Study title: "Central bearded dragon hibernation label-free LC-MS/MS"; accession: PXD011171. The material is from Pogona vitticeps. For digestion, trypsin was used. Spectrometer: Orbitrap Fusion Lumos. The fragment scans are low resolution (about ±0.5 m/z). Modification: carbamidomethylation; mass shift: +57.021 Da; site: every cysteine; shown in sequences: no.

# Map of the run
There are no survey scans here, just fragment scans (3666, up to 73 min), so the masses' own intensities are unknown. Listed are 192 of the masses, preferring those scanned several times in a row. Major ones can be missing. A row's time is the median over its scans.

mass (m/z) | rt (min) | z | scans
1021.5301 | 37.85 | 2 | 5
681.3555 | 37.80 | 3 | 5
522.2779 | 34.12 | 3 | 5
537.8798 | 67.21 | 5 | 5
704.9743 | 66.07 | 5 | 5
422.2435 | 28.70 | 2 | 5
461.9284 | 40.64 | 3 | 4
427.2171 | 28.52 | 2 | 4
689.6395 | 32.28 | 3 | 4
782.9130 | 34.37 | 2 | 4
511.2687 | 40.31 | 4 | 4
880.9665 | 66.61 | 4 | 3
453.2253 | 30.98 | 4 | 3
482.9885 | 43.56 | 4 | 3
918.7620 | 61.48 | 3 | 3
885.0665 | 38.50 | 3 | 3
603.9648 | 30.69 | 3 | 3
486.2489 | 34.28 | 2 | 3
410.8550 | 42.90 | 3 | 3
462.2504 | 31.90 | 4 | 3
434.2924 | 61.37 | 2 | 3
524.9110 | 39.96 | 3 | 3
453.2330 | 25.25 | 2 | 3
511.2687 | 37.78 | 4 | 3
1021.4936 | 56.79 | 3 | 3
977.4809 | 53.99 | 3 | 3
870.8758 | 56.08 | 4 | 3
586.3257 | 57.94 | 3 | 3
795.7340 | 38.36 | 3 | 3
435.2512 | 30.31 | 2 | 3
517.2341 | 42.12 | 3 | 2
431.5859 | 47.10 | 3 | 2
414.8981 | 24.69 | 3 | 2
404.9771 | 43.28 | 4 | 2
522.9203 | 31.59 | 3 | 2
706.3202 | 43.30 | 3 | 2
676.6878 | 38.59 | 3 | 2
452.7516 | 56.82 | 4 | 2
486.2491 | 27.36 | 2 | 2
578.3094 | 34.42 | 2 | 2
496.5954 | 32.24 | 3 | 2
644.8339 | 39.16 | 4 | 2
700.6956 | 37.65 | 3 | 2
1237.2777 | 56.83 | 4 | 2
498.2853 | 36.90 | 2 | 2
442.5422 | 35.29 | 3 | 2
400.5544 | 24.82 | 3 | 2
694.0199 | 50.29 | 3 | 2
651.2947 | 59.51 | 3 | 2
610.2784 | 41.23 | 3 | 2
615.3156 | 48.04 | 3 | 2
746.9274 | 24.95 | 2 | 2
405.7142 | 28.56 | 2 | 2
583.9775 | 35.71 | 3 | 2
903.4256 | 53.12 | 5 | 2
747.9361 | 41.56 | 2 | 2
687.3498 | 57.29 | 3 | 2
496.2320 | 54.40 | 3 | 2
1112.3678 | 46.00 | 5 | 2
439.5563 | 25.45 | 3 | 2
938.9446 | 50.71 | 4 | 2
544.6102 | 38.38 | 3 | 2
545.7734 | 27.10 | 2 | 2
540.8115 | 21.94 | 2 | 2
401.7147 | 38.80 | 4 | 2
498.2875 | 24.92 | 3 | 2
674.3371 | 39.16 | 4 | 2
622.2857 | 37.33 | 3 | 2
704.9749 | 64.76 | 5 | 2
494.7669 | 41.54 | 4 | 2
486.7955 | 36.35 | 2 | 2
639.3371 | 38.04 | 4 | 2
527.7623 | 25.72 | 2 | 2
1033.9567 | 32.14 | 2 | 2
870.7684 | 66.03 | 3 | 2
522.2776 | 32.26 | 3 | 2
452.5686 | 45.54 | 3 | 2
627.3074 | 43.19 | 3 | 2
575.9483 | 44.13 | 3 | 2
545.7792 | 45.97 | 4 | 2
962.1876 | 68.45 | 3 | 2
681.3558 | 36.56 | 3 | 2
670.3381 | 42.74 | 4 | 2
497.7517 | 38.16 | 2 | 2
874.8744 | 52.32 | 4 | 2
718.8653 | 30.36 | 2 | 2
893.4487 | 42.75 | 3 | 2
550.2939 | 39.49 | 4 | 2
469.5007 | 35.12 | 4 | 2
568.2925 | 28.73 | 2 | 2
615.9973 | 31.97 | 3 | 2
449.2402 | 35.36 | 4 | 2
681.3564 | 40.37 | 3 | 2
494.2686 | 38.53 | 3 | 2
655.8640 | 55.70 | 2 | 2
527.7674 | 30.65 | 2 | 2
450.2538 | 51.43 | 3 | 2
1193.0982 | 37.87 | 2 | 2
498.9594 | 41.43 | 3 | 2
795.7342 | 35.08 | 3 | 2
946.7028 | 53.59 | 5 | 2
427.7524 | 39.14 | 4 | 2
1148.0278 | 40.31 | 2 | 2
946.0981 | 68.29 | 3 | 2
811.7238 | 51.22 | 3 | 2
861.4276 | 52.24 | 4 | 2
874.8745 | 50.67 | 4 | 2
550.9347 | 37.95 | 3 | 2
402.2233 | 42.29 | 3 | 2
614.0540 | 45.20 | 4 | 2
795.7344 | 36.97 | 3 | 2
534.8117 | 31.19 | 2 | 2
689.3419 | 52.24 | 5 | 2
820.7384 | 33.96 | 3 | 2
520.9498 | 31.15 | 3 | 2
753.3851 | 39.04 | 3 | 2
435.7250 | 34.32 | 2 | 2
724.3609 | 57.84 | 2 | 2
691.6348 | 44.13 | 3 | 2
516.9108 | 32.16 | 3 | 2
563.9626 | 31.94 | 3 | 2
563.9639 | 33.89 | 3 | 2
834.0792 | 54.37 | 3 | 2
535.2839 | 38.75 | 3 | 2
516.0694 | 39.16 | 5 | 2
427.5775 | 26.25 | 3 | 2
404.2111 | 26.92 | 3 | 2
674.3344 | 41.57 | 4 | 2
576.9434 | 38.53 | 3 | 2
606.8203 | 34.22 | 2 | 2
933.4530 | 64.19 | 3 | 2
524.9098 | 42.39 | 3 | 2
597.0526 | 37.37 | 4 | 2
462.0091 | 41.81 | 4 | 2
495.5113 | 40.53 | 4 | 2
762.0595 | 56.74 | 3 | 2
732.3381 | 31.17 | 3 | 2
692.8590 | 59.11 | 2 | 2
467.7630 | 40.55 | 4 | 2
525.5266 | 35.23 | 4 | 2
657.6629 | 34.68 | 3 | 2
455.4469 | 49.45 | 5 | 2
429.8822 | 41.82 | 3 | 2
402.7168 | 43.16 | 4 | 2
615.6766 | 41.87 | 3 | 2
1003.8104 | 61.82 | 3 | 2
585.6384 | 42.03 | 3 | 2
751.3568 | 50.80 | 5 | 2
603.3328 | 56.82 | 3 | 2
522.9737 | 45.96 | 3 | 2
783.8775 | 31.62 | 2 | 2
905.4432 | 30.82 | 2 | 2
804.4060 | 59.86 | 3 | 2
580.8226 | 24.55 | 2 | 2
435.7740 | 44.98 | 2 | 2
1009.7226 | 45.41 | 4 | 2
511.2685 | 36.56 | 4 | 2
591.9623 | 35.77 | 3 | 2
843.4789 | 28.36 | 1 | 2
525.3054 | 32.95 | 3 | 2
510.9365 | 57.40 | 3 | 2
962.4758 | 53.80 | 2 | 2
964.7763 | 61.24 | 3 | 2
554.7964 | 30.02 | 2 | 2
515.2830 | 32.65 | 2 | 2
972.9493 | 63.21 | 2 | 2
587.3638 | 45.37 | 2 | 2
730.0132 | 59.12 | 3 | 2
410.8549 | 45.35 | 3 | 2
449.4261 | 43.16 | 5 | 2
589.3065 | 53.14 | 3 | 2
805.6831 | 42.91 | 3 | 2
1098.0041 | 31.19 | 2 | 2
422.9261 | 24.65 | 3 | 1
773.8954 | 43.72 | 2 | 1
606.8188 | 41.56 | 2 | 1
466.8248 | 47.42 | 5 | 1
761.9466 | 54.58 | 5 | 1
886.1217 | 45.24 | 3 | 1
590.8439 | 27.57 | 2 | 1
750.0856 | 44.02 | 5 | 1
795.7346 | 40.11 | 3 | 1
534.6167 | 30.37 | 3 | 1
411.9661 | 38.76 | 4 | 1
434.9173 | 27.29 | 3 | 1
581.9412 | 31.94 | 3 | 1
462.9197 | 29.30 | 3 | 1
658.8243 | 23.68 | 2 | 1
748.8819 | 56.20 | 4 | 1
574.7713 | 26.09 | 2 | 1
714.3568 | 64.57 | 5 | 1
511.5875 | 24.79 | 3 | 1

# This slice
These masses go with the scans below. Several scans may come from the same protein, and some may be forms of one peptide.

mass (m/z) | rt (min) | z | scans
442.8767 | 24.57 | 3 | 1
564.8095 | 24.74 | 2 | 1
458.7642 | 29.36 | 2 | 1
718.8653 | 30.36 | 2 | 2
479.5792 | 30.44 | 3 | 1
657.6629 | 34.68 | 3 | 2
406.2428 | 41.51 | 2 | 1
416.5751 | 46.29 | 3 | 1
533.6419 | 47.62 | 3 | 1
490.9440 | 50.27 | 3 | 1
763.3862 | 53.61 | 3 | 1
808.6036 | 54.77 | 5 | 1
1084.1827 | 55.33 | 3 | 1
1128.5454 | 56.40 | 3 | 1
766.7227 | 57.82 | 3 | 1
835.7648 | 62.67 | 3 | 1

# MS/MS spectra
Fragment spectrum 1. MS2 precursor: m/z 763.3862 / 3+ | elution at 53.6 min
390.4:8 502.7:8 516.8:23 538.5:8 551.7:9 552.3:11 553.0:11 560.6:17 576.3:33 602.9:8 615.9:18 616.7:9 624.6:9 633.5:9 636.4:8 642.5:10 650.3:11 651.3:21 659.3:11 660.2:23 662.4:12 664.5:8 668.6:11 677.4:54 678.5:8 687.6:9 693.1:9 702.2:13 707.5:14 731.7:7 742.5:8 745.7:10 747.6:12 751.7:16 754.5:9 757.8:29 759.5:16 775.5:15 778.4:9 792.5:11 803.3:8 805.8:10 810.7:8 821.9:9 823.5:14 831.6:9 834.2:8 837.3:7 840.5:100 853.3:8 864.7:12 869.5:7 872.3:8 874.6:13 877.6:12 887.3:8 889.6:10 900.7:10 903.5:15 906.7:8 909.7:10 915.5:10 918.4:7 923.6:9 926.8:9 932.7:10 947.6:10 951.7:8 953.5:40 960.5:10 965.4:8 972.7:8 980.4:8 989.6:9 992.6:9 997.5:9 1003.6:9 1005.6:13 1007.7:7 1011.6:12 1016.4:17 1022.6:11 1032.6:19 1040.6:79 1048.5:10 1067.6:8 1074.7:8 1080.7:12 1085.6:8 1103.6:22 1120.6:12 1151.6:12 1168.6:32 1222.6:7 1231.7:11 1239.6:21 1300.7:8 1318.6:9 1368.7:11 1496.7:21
Top hit: QKDVAHLGAEAQSLYTWQSR
Confidence: 99%
Explained peaks:
y(3): 390.4
y(4): 576.3
y(5)-H2O or b(13)-H2O²⁺: 659.3
b(6)-NH3: 662.4
b(13)²⁺: 668.6
y(5): 677.4
y(5)+i: 678.5
b(7)-NH3: 775.5
b(7): 792.5
y(6): 840.5
b(9)-NH3: 903.5
y(16)²⁺: 909.7
y(7): 953.5
y(18)-H2O²⁺: 1007.7
y(8)-H2O: 1022.6
y(8): 1040.6
y(19)²⁺: 1080.7
b(11): 1120.6
y(9)-NH3: 1151.6
y(9): 1168.6
y(10)-NH3: 1222.6
y(10): 1239.6
y(11): 1368.7
y(13): 1496.7

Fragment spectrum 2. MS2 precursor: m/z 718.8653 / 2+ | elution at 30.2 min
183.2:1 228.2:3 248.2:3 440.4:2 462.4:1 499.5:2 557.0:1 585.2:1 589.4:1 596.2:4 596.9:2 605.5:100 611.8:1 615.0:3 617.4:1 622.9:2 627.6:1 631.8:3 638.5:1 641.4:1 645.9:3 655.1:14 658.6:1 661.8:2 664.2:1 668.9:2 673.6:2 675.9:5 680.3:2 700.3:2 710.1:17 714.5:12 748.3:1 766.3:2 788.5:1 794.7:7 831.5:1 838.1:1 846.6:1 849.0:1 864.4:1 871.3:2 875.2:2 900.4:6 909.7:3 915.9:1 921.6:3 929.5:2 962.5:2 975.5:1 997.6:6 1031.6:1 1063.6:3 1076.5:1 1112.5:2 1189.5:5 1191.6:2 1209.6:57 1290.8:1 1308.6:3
Top hit: KVPDSCCKTITK
Confidence: 99%
Explained peaks:
b(2): 228.2
y(2): 248.2
b(4): 440.4
y(10)-H2O²⁺: 596.2
y(10)²⁺: 605.5
y(11)²⁺: 655.1
precursor-H2O²⁺: 710.1
b(8): 975.5
y(8): 997.6
b(9): 1076.5
y(9): 1112.5
b(10): 1189.5
y(10)-H2O: 1191.6
y(10): 1209.6
y(11): 1308.6

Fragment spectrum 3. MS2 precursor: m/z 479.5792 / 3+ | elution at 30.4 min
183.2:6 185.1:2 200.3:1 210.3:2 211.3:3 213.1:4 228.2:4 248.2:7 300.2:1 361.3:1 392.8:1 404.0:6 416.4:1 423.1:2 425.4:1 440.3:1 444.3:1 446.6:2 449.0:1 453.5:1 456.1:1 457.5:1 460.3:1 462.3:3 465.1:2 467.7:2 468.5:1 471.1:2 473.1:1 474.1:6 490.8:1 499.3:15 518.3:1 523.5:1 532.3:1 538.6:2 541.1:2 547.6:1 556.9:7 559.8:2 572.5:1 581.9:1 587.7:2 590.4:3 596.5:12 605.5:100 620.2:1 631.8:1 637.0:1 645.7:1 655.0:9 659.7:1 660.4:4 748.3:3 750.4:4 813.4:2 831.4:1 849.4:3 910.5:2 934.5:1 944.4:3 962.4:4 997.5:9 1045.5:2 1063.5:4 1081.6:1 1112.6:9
The same neutral mass as scan 2, at another charge and at about the same time. Shared peaks include scan 2's b(2), y(2), y(8), y(9), y(10)²⁺ and y(11)²⁺.
Top hit: KVPDSCCKTITK
Confidence: 99%
Explained peaks:
b(2)-H2O: 210.3
b(2): 228.2
y(2): 248.2
y(10)³⁺: 404.0
y(4): 462.3
y(8)²⁺ or a(5): 499.3
y(9)²⁺: 556.9
y(5): 590.4
y(10)-H2O²⁺: 596.5
y(10)²⁺: 605.5
y(11)²⁺: 655.0
y(6): 750.4
y(8): 997.5
y(9): 1112.6

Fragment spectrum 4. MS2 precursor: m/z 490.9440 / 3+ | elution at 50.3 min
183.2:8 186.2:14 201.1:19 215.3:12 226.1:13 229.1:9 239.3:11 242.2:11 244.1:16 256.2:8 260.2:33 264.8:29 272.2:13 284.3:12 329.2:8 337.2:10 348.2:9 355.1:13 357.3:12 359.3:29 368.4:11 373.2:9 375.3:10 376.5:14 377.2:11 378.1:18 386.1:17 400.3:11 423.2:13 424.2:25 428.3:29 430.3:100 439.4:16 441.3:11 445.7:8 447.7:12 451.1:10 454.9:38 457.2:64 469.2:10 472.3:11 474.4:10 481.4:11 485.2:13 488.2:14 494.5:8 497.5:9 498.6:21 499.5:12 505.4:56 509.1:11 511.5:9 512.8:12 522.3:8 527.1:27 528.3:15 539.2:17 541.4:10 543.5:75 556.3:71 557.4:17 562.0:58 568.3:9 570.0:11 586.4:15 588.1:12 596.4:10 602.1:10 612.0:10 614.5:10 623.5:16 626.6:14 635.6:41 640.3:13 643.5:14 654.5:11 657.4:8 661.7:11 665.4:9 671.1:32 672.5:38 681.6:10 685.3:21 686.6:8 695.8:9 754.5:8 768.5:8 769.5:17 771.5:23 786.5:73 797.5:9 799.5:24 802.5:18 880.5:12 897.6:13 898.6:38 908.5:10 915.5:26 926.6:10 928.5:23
Top hit: GKEAAVENEIAVLK
Confidence: 99%
Explained peaks:
b(2): 186.2
y(2)-H2O: 242.2
y(2): 260.2
y(3): 359.3
b(4): 386.1
b(8)²⁺: 400.3
y(4): 430.3
b(5): 457.2
y(5) or y(10)²⁺: 543.5
b(6): 556.3
b(6)+i: 557.4
y(12)²⁺: 643.5
y(6): 672.5
b(7): 685.3
y(7): 786.5
b(8): 799.5
y(8): 915.5
b(9): 928.5

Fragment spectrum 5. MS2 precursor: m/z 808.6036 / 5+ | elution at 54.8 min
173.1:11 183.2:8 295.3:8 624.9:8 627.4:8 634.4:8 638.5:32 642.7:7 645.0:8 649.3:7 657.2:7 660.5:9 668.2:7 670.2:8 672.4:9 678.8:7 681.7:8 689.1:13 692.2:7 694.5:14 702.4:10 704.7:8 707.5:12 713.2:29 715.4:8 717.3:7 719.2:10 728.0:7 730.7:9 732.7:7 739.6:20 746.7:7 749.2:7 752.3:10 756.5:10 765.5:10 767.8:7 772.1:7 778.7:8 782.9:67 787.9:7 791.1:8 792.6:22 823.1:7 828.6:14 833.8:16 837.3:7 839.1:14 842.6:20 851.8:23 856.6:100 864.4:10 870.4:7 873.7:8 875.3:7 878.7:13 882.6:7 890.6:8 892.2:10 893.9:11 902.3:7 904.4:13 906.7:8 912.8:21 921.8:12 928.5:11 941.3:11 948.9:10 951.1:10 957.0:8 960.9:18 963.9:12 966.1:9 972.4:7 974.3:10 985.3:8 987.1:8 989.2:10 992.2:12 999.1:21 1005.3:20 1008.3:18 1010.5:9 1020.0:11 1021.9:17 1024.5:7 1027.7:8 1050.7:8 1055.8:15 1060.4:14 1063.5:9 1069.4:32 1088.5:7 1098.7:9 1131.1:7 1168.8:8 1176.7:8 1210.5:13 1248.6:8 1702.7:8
Top hit: TVPISDSSQLPHDYCTTPGGTLFSTTPGGTRIIYDRK
Confidence: 90%
Explained peaks:
a(2): 173.1
b(2)-H2O: 183.2
y(11)²⁺: 638.5
y(5): 694.5
y(20)³⁺: 713.2
y(13)²⁺: 739.6
y(14)²⁺: 782.9
y(15)²⁺: 856.6
y(26)³⁺: 972.4
y(18)²⁺: 992.2
b(10)-H2O: 1010.5
y(20)²⁺: 1069.4
y(33)³⁺: 1210.5

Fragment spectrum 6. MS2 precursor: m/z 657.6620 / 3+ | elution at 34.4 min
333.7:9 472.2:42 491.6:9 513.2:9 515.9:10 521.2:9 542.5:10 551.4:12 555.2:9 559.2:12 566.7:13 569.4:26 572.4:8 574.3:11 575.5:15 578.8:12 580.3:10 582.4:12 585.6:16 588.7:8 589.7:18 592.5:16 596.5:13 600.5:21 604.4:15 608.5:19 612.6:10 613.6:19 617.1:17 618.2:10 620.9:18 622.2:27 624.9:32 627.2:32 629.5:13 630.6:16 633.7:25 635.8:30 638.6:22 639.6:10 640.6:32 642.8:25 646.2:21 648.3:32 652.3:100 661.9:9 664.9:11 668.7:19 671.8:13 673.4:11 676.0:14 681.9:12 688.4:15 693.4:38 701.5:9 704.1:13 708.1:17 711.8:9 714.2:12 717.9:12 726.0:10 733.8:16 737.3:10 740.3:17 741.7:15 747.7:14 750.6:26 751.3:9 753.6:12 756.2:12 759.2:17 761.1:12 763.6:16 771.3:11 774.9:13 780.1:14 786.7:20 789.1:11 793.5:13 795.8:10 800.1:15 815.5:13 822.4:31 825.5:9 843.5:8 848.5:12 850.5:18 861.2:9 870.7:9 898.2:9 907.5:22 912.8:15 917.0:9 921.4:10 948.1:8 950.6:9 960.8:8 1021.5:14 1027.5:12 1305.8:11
Top hit: RWEPPPSGNQETTTRSK
Confidence: 99%
Explained peaks:
b(5)²⁺: 333.7
b(3): 472.2
b(4): 569.4
b(10)²⁺: 575.5
y(5): 592.5
b(5)-H2O: 648.3
y(6): 693.4
y(14)²⁺: 750.6
y(7): 822.4
b(7): 850.5
b(8): 907.5
y(8): 950.6
b(9): 1021.5
y(12): 1305.8

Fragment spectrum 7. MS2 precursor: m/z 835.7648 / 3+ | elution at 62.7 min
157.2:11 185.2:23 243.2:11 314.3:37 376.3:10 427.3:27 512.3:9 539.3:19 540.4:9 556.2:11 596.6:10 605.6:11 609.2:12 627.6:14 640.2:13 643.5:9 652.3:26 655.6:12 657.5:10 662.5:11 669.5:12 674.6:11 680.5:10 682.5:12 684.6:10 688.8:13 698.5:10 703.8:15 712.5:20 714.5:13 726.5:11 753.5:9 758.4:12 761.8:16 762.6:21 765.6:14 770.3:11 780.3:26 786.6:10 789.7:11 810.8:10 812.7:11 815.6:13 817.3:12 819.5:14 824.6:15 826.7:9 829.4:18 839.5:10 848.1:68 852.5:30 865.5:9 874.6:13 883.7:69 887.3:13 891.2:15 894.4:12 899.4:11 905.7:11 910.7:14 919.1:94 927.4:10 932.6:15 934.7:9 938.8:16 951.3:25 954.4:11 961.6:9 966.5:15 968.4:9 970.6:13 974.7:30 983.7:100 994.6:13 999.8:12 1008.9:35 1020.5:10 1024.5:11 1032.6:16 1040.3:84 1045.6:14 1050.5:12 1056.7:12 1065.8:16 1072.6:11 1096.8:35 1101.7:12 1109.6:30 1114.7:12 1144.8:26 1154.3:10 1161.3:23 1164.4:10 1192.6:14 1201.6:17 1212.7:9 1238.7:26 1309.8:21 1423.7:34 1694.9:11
Top hit: ALELLEAAGDVNAEEKSILYSNR
Confidence: 99%
Explained peaks:
a(2) or y(1)-H2O: 157.2
b(2): 185.2
b(3): 314.3
y(3): 376.3
b(4): 427.3
y(4): 539.3
y(5): 652.3
y(11)²⁺: 655.6
b(6): 669.5
y(12)²⁺: 712.5
y(6): 765.6
y(14)²⁺: 819.5
y(15)²⁺: 848.1
y(7): 852.5
y(16)²⁺: 883.7
y(17)²⁺: 919.1
b(18)²⁺: 927.4
y(18)²⁺: 983.7
y(19)²⁺: 1040.3
b(20)-H2O²⁺: 1056.7
b(20)²⁺: 1065.8
y(20)²⁺: 1096.8
y(9): 1109.6
y(21)²⁺: 1161.3
y(10): 1238.7
y(11): 1309.8
y(12): 1423.7
y(15): 1694.9

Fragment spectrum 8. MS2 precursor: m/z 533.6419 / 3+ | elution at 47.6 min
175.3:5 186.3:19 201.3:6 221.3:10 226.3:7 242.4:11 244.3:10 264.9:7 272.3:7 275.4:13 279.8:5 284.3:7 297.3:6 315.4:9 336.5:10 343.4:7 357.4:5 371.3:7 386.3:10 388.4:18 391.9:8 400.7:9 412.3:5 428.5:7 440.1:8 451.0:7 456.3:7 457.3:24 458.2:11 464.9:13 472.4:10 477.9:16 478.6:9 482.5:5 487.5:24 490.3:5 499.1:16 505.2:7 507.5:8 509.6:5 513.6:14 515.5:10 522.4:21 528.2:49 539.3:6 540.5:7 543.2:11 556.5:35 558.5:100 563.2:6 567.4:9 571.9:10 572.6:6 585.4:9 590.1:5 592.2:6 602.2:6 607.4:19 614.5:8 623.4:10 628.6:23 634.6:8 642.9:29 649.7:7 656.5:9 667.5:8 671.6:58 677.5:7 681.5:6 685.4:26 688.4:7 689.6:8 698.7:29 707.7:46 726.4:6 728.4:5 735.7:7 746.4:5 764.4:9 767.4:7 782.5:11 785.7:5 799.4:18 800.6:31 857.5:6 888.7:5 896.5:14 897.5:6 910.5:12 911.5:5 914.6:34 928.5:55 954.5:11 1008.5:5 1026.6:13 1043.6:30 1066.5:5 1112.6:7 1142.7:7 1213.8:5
Relative to scan 4, the neutral mass is about 128.09 Da heavier. Shared peaks include scan 4's b(2), b(4), b(5), b(7), b(8) and b(9). Moved by the same mass: scan 4's y(2) to 388.4 (y(3) here), y(3) to 487.5 (y(4) here), y(4) to 558.5 (y(5) here), y(6) to 800.6 (y(7) here), y(7) to 914.6 (y(8) here).
Top hit: GKEAAVENEIAVLKK
Confidence: 99%
Explained peaks:
b(2): 186.3
y(4)²⁺: 244.3
y(2): 275.4
y(5)²⁺: 279.8
b(3)-H2O: 297.3
b(3): 315.4
y(6)²⁺: 336.5
b(7)²⁺: 343.4
y(3)-NH3: 371.3
b(4): 386.3
y(3): 388.4
b(8)²⁺ or y(7)²⁺: 400.7
b(5): 457.3
b(9)²⁺: 464.9
y(4): 487.5
y(9)²⁺: 522.4
b(6)-NH3: 539.3
y(5)-H2O: 540.5
b(6) or b(11)²⁺: 556.5
y(5): 558.5
y(10)²⁺: 571.9
y(11)²⁺: 607.4
y(12)²⁺: 642.9
y(6): 671.6
b(7): 685.4
y(13)²⁺: 707.7
b(8): 799.4
y(7): 800.6
b(9)-H2O: 910.5
y(8): 914.6
b(9): 928.5
y(9): 1043.6
b(11): 1112.6
y(10): 1142.7
y(11): 1213.8

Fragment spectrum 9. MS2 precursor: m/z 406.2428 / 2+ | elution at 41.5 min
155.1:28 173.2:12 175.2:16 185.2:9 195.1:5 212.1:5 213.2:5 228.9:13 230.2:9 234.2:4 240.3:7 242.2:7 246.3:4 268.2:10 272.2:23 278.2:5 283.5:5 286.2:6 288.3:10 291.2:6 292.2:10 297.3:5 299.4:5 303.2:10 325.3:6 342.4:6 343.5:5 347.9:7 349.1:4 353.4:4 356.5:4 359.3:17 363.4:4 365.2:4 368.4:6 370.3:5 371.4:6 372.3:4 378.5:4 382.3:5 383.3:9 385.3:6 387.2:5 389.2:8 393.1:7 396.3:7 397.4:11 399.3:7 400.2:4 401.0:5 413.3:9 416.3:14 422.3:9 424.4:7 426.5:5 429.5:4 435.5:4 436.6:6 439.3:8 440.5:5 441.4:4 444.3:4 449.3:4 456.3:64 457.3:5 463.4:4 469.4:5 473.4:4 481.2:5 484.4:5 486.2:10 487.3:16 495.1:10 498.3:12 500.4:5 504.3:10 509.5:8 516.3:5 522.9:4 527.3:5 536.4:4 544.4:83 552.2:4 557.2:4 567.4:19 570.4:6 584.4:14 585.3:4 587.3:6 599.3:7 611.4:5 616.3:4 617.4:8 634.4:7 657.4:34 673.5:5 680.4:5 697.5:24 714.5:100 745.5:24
Top hit: PGIGAIGAR
Confidence: 99%
Explained peaks:
b(2): 155.1
y(1): 175.2
a(3): 240.3
y(2): 246.3
b(3): 268.2
y(3)-NH3: 286.2
y(3): 303.2
b(4): 325.3
b(5): 396.3
precursor-H2O²⁺: 397.4
y(4)-NH3: 399.3
y(4): 416.3
y(5): 487.3
b(6): 509.5
y(6)-NH3: 527.3
y(6): 544.4
y(7): 657.4
y(8)-NH3: 697.5
y(8): 714.5

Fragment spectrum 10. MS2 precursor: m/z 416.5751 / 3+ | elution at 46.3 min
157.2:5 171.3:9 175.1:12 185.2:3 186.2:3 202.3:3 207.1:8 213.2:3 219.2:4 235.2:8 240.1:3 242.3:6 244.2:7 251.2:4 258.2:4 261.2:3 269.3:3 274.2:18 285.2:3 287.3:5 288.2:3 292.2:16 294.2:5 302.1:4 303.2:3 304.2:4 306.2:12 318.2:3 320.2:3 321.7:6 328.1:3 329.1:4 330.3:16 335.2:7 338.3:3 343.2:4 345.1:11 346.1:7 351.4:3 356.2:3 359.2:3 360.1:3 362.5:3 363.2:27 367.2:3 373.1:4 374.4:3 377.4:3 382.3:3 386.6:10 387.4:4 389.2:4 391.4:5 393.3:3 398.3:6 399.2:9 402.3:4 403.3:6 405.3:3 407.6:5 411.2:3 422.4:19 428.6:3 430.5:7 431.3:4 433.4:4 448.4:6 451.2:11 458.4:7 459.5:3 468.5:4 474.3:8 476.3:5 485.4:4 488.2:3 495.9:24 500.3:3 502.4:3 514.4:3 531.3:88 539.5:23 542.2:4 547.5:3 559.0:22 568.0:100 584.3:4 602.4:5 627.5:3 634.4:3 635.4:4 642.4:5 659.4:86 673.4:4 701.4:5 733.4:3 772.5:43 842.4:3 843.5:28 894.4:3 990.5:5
Top hit: unidentified

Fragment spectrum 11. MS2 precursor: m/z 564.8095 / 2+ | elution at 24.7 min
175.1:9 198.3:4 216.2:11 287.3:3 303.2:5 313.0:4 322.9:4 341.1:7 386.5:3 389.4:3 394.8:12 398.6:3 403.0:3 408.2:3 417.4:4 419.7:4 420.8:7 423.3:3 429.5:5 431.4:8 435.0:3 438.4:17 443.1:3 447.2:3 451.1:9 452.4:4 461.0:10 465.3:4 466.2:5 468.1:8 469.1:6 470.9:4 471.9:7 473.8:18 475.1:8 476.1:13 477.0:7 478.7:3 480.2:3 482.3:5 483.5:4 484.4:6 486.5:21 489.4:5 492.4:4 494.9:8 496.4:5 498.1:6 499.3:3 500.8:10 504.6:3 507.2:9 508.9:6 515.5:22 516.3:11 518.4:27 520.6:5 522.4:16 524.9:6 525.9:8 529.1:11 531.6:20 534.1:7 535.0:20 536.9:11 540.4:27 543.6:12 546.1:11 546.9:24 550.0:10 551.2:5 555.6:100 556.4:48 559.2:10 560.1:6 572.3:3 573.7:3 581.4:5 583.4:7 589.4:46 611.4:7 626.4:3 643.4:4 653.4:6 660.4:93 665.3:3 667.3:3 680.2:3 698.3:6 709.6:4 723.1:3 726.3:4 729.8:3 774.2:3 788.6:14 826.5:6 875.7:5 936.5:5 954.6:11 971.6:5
Top hit: [Gln->pyro-Glu]-QAASKAASKQR
Confidence: 99%
Explained peaks:
y(1): 175.1
y(2): 303.2
y(7)²⁺: 394.8
y(3): 431.4
y(8)²⁺: 438.4
y(9)²⁺: 473.8
y(4): 518.4
b(6)-H2O: 522.4
b(6): 540.4
precursor-H2O²⁺: 555.6
y(5): 589.4
b(7): 611.4
y(6)-NH3: 643.4
y(6): 660.4
y(7): 788.6
b(9): 826.5
y(8): 875.7
b(10)-H2O: 936.5
b(10): 954.6

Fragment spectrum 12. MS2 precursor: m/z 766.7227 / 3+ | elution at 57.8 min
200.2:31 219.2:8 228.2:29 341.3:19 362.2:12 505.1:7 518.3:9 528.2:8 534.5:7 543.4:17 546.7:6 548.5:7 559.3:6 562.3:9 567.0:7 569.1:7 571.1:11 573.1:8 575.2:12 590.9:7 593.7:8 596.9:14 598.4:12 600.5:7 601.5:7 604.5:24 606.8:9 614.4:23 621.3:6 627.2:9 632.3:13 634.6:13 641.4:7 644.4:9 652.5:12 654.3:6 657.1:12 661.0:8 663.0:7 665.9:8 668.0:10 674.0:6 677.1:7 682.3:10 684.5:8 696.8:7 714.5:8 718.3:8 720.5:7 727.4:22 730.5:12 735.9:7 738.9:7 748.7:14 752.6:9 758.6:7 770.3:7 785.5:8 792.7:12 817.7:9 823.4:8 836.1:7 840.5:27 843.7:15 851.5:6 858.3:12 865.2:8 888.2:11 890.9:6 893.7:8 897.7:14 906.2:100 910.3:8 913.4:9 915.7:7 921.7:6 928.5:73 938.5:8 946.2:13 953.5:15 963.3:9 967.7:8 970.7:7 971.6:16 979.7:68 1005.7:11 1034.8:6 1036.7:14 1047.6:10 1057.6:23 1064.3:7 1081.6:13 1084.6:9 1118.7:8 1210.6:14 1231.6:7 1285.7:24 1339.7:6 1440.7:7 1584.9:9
Top hit: NIIFPEGSTEEQILLACHAR
Confidence: 99%
Explained peaks:
a(2): 200.2
b(2): 228.2
b(3): 341.3
y(4): 543.4
y(10)-H2O²⁺: 596.9
y(16)³⁺: 604.5
y(5): 614.4
b(6): 714.5
y(6): 727.4
y(7)-NH3: 823.4
y(7): 840.5
y(16)²⁺: 906.2
y(8): 953.5
y(17)-H2O²⁺: 970.7
y(17)²⁺: 979.7
y(9): 1081.6
y(10): 1210.6
y(11): 1339.7
y(14): 1584.9

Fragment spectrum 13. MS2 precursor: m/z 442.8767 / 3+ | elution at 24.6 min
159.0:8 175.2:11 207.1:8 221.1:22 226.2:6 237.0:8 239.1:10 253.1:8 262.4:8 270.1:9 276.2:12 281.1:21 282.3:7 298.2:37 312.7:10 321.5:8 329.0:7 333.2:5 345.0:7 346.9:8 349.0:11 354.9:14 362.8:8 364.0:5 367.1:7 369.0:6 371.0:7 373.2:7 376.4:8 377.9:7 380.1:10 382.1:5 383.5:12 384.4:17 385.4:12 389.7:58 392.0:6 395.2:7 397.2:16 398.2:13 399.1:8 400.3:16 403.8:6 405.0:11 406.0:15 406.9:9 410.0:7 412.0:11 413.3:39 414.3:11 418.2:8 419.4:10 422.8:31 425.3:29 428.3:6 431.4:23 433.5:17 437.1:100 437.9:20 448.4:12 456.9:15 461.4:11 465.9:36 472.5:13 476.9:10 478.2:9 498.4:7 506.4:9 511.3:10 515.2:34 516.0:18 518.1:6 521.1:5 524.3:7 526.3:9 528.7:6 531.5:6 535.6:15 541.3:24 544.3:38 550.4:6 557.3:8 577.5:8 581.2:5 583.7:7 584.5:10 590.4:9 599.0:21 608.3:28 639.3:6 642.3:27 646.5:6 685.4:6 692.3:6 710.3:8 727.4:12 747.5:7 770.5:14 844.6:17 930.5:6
Top hit: CHVCKTQHTR
Confidence: 99%
Explained peaks:
y(1): 175.2
a(2): 270.1
y(2): 276.2
b(2): 298.2
y(9)³⁺: 389.7
b(3): 397.2
y(3): 413.3
y(3)+i: 414.3
precursor-H2O³⁺: 437.1
y(7)²⁺: 465.9
y(8)²⁺: 515.2
y(4)-NH3: 524.3
b(8)²⁺: 526.3
y(4): 541.3
b(4): 557.3
y(5): 642.3
b(5): 685.4
y(6): 770.5
y(7): 930.5

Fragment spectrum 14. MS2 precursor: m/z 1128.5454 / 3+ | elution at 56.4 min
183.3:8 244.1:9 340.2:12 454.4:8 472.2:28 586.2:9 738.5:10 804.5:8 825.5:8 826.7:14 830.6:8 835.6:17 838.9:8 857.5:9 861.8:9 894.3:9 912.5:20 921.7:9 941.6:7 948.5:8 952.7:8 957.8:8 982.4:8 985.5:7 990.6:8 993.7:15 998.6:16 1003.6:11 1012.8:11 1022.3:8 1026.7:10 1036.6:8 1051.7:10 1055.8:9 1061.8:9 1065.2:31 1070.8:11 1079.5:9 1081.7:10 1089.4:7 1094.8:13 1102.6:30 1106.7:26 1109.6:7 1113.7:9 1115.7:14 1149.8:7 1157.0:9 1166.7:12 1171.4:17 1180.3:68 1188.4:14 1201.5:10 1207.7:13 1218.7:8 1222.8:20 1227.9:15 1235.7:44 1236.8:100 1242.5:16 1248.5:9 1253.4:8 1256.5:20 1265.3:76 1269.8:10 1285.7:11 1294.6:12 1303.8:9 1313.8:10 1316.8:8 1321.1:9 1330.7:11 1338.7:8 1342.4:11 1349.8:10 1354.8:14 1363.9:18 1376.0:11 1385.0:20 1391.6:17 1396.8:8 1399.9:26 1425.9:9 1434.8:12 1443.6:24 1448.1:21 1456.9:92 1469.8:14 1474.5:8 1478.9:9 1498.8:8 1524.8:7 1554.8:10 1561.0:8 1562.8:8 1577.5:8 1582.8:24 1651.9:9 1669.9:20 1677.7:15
Top hit: FSRFTVSPALEPHLSPSCDTELGPTANPIEN
Confidence: 99%
Explained peaks:
y(2)-H2O: 244.1
y(4): 472.2
y(5): 586.2
b(6): 738.5
b(7): 825.5
b(15)-H2O²⁺: 826.7
b(15)²⁺: 835.6
y(9): 912.5
b(9): 993.7
y(19)²⁺: 1026.7
b(19)²⁺: 1065.2
b(10): 1106.7
b(20)²⁺: 1115.7
b(21)²⁺: 1180.3
b(11)-NH3: 1218.7
b(11): 1235.7
b(22)²⁺: 1236.8
b(23)²⁺: 1265.3
b(24)²⁺: 1313.8
b(26)²⁺: 1399.9
b(27)²⁺: 1456.9
b(13): 1469.8
a(14): 1554.8
b(14): 1582.8
b(15)-H2O: 1651.9
b(15): 1669.9

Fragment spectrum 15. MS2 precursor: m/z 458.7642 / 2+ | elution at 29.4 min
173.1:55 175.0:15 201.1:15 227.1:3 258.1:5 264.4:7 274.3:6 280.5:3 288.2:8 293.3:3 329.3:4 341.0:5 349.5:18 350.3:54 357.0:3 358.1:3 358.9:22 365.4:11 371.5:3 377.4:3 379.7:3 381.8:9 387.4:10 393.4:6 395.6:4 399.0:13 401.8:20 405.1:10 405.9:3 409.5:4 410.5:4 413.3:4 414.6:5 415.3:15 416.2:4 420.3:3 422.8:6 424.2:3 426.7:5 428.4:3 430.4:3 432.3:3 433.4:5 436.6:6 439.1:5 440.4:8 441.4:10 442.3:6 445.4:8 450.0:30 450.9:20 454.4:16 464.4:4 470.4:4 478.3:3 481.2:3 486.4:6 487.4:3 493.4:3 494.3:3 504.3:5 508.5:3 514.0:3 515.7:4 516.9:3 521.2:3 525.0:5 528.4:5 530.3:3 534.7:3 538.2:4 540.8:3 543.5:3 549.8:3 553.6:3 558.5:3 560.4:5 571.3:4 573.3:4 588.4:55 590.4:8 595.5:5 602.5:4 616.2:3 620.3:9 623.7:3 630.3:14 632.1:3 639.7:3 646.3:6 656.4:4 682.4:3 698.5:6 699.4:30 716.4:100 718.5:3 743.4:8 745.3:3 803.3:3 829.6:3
Top hit: SLQEGKVR
Confidence: 70%
Explained peaks:
a(2): 173.1
y(1): 175.0
b(2): 201.1
y(2): 274.3
b(3): 329.3
y(6)²⁺: 358.9
y(7)²⁺: 415.3
b(4)-NH3 or y(4)-H2O: 441.4
precursor-H2O²⁺: 450.0
y(5): 588.4
y(6)-NH3: 699.4
y(6): 716.4
y(7): 829.6

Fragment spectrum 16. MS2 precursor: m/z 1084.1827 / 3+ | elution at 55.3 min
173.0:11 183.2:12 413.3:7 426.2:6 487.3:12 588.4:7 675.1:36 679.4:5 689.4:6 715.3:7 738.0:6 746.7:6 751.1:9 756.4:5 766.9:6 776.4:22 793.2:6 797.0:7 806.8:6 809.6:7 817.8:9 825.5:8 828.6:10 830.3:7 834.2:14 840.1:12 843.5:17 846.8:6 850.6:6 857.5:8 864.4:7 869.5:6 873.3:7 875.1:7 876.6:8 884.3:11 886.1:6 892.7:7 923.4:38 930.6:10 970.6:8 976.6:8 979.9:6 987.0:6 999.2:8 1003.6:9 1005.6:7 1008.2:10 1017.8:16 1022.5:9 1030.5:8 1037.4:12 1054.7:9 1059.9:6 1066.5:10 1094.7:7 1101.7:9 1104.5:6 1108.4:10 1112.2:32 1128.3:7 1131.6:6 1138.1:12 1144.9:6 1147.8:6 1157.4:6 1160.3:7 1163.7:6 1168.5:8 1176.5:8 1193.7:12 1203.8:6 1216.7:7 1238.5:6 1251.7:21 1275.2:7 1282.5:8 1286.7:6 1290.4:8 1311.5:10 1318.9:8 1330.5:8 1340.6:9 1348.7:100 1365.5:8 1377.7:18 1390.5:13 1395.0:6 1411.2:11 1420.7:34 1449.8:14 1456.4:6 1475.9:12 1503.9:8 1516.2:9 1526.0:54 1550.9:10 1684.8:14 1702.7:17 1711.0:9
Top hit: TVPISDSSQLPHDYCTTPGGTLFSTTPGGTR
Confidence: 99%
Explained peaks:
a(2): 173.0
b(2)-H2O: 183.2
y(5): 487.3
y(6): 588.4
y(14)²⁺: 675.1
y(8): 776.4
y(9): 923.4
y(29)³⁺: 1017.8
y(20)-H2O²⁺: 1054.7
b(21)²⁺: 1108.4
y(21)²⁺: 1112.2
y(22)²⁺: 1168.5
y(13): 1251.7
y(14): 1348.7
b(13): 1377.7
y(27)²⁺: 1420.7
y(15): 1449.8
y(29)²⁺: 1526.0
y(16): 1550.9
y(17): 1711.0

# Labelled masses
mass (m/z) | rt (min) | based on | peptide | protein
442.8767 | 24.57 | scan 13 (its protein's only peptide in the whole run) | CHVCKTQHTR | DKK3 (rests on one peptide)
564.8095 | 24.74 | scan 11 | [Gln->pyro-Glu]-QAASKAASKQR | NUCKS1
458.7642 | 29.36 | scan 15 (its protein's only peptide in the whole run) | SLQEGKVR (uncertain) | MAVS, if the peptide is right (rests on one peptide)
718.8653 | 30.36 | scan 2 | KVPDSCCKTITK | CD151
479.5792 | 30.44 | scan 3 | KVPDSCCKTITK | CD151
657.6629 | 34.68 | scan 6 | RWEPPPSGNQETTTRSK | TOMM34
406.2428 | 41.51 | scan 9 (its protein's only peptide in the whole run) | PGIGAIGAR | RAB39A (rests on one peptide)
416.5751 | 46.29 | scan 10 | unknown | -
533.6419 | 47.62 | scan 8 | GKEAAVENEIAVLKK | PNCK
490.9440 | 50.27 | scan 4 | GKEAAVENEIAVLK | PNCK
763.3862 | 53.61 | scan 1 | QKDVAHLGAEAQSLYTWQSR | DPYSL2
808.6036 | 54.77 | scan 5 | TVPISDSSQLPHDYCTTPGGTLFSTTPGGTRIIYDRK | EIF4EBP2
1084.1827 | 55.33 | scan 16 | TVPISDSSQLPHDYCTTPGGTLFSTTPGGTR | EIF4EBP2
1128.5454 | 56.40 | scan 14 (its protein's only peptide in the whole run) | FSRFTVSPALEPHLSPSCDTELGPTANPIEN | LMTK3 (rests on one peptide)
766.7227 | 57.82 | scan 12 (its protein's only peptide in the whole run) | NIIFPEGSTEEQILLACHAR | CNTN2 (rests on one peptide)
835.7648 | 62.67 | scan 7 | ALELLEAAGDVNAEEKSILYSNR | TOMM34

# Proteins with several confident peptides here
- Scans 4 and 8: 2 peptides of Calcium/calmodulin-dependent protein kinase type 1B (PNCK, A0A6J0TRE1). These scans cover residues 56-70 of its 337 residues.
- Scans 5 and 16: 2 peptides of Eukaryotic translation initiation factor 4E-binding protein 2 (EIF4EBP2, A0A6J0SQZ0). These scans cover residues 19-55 of its 115 residues.
- Scans 6 and 7: 2 peptides of Mitochondrial import receptor subunit TOM34 isoform X1 (TOMM34, A0ABM5G5V8). These scans cover residues 33-55 and 155-171 of its 334 residues.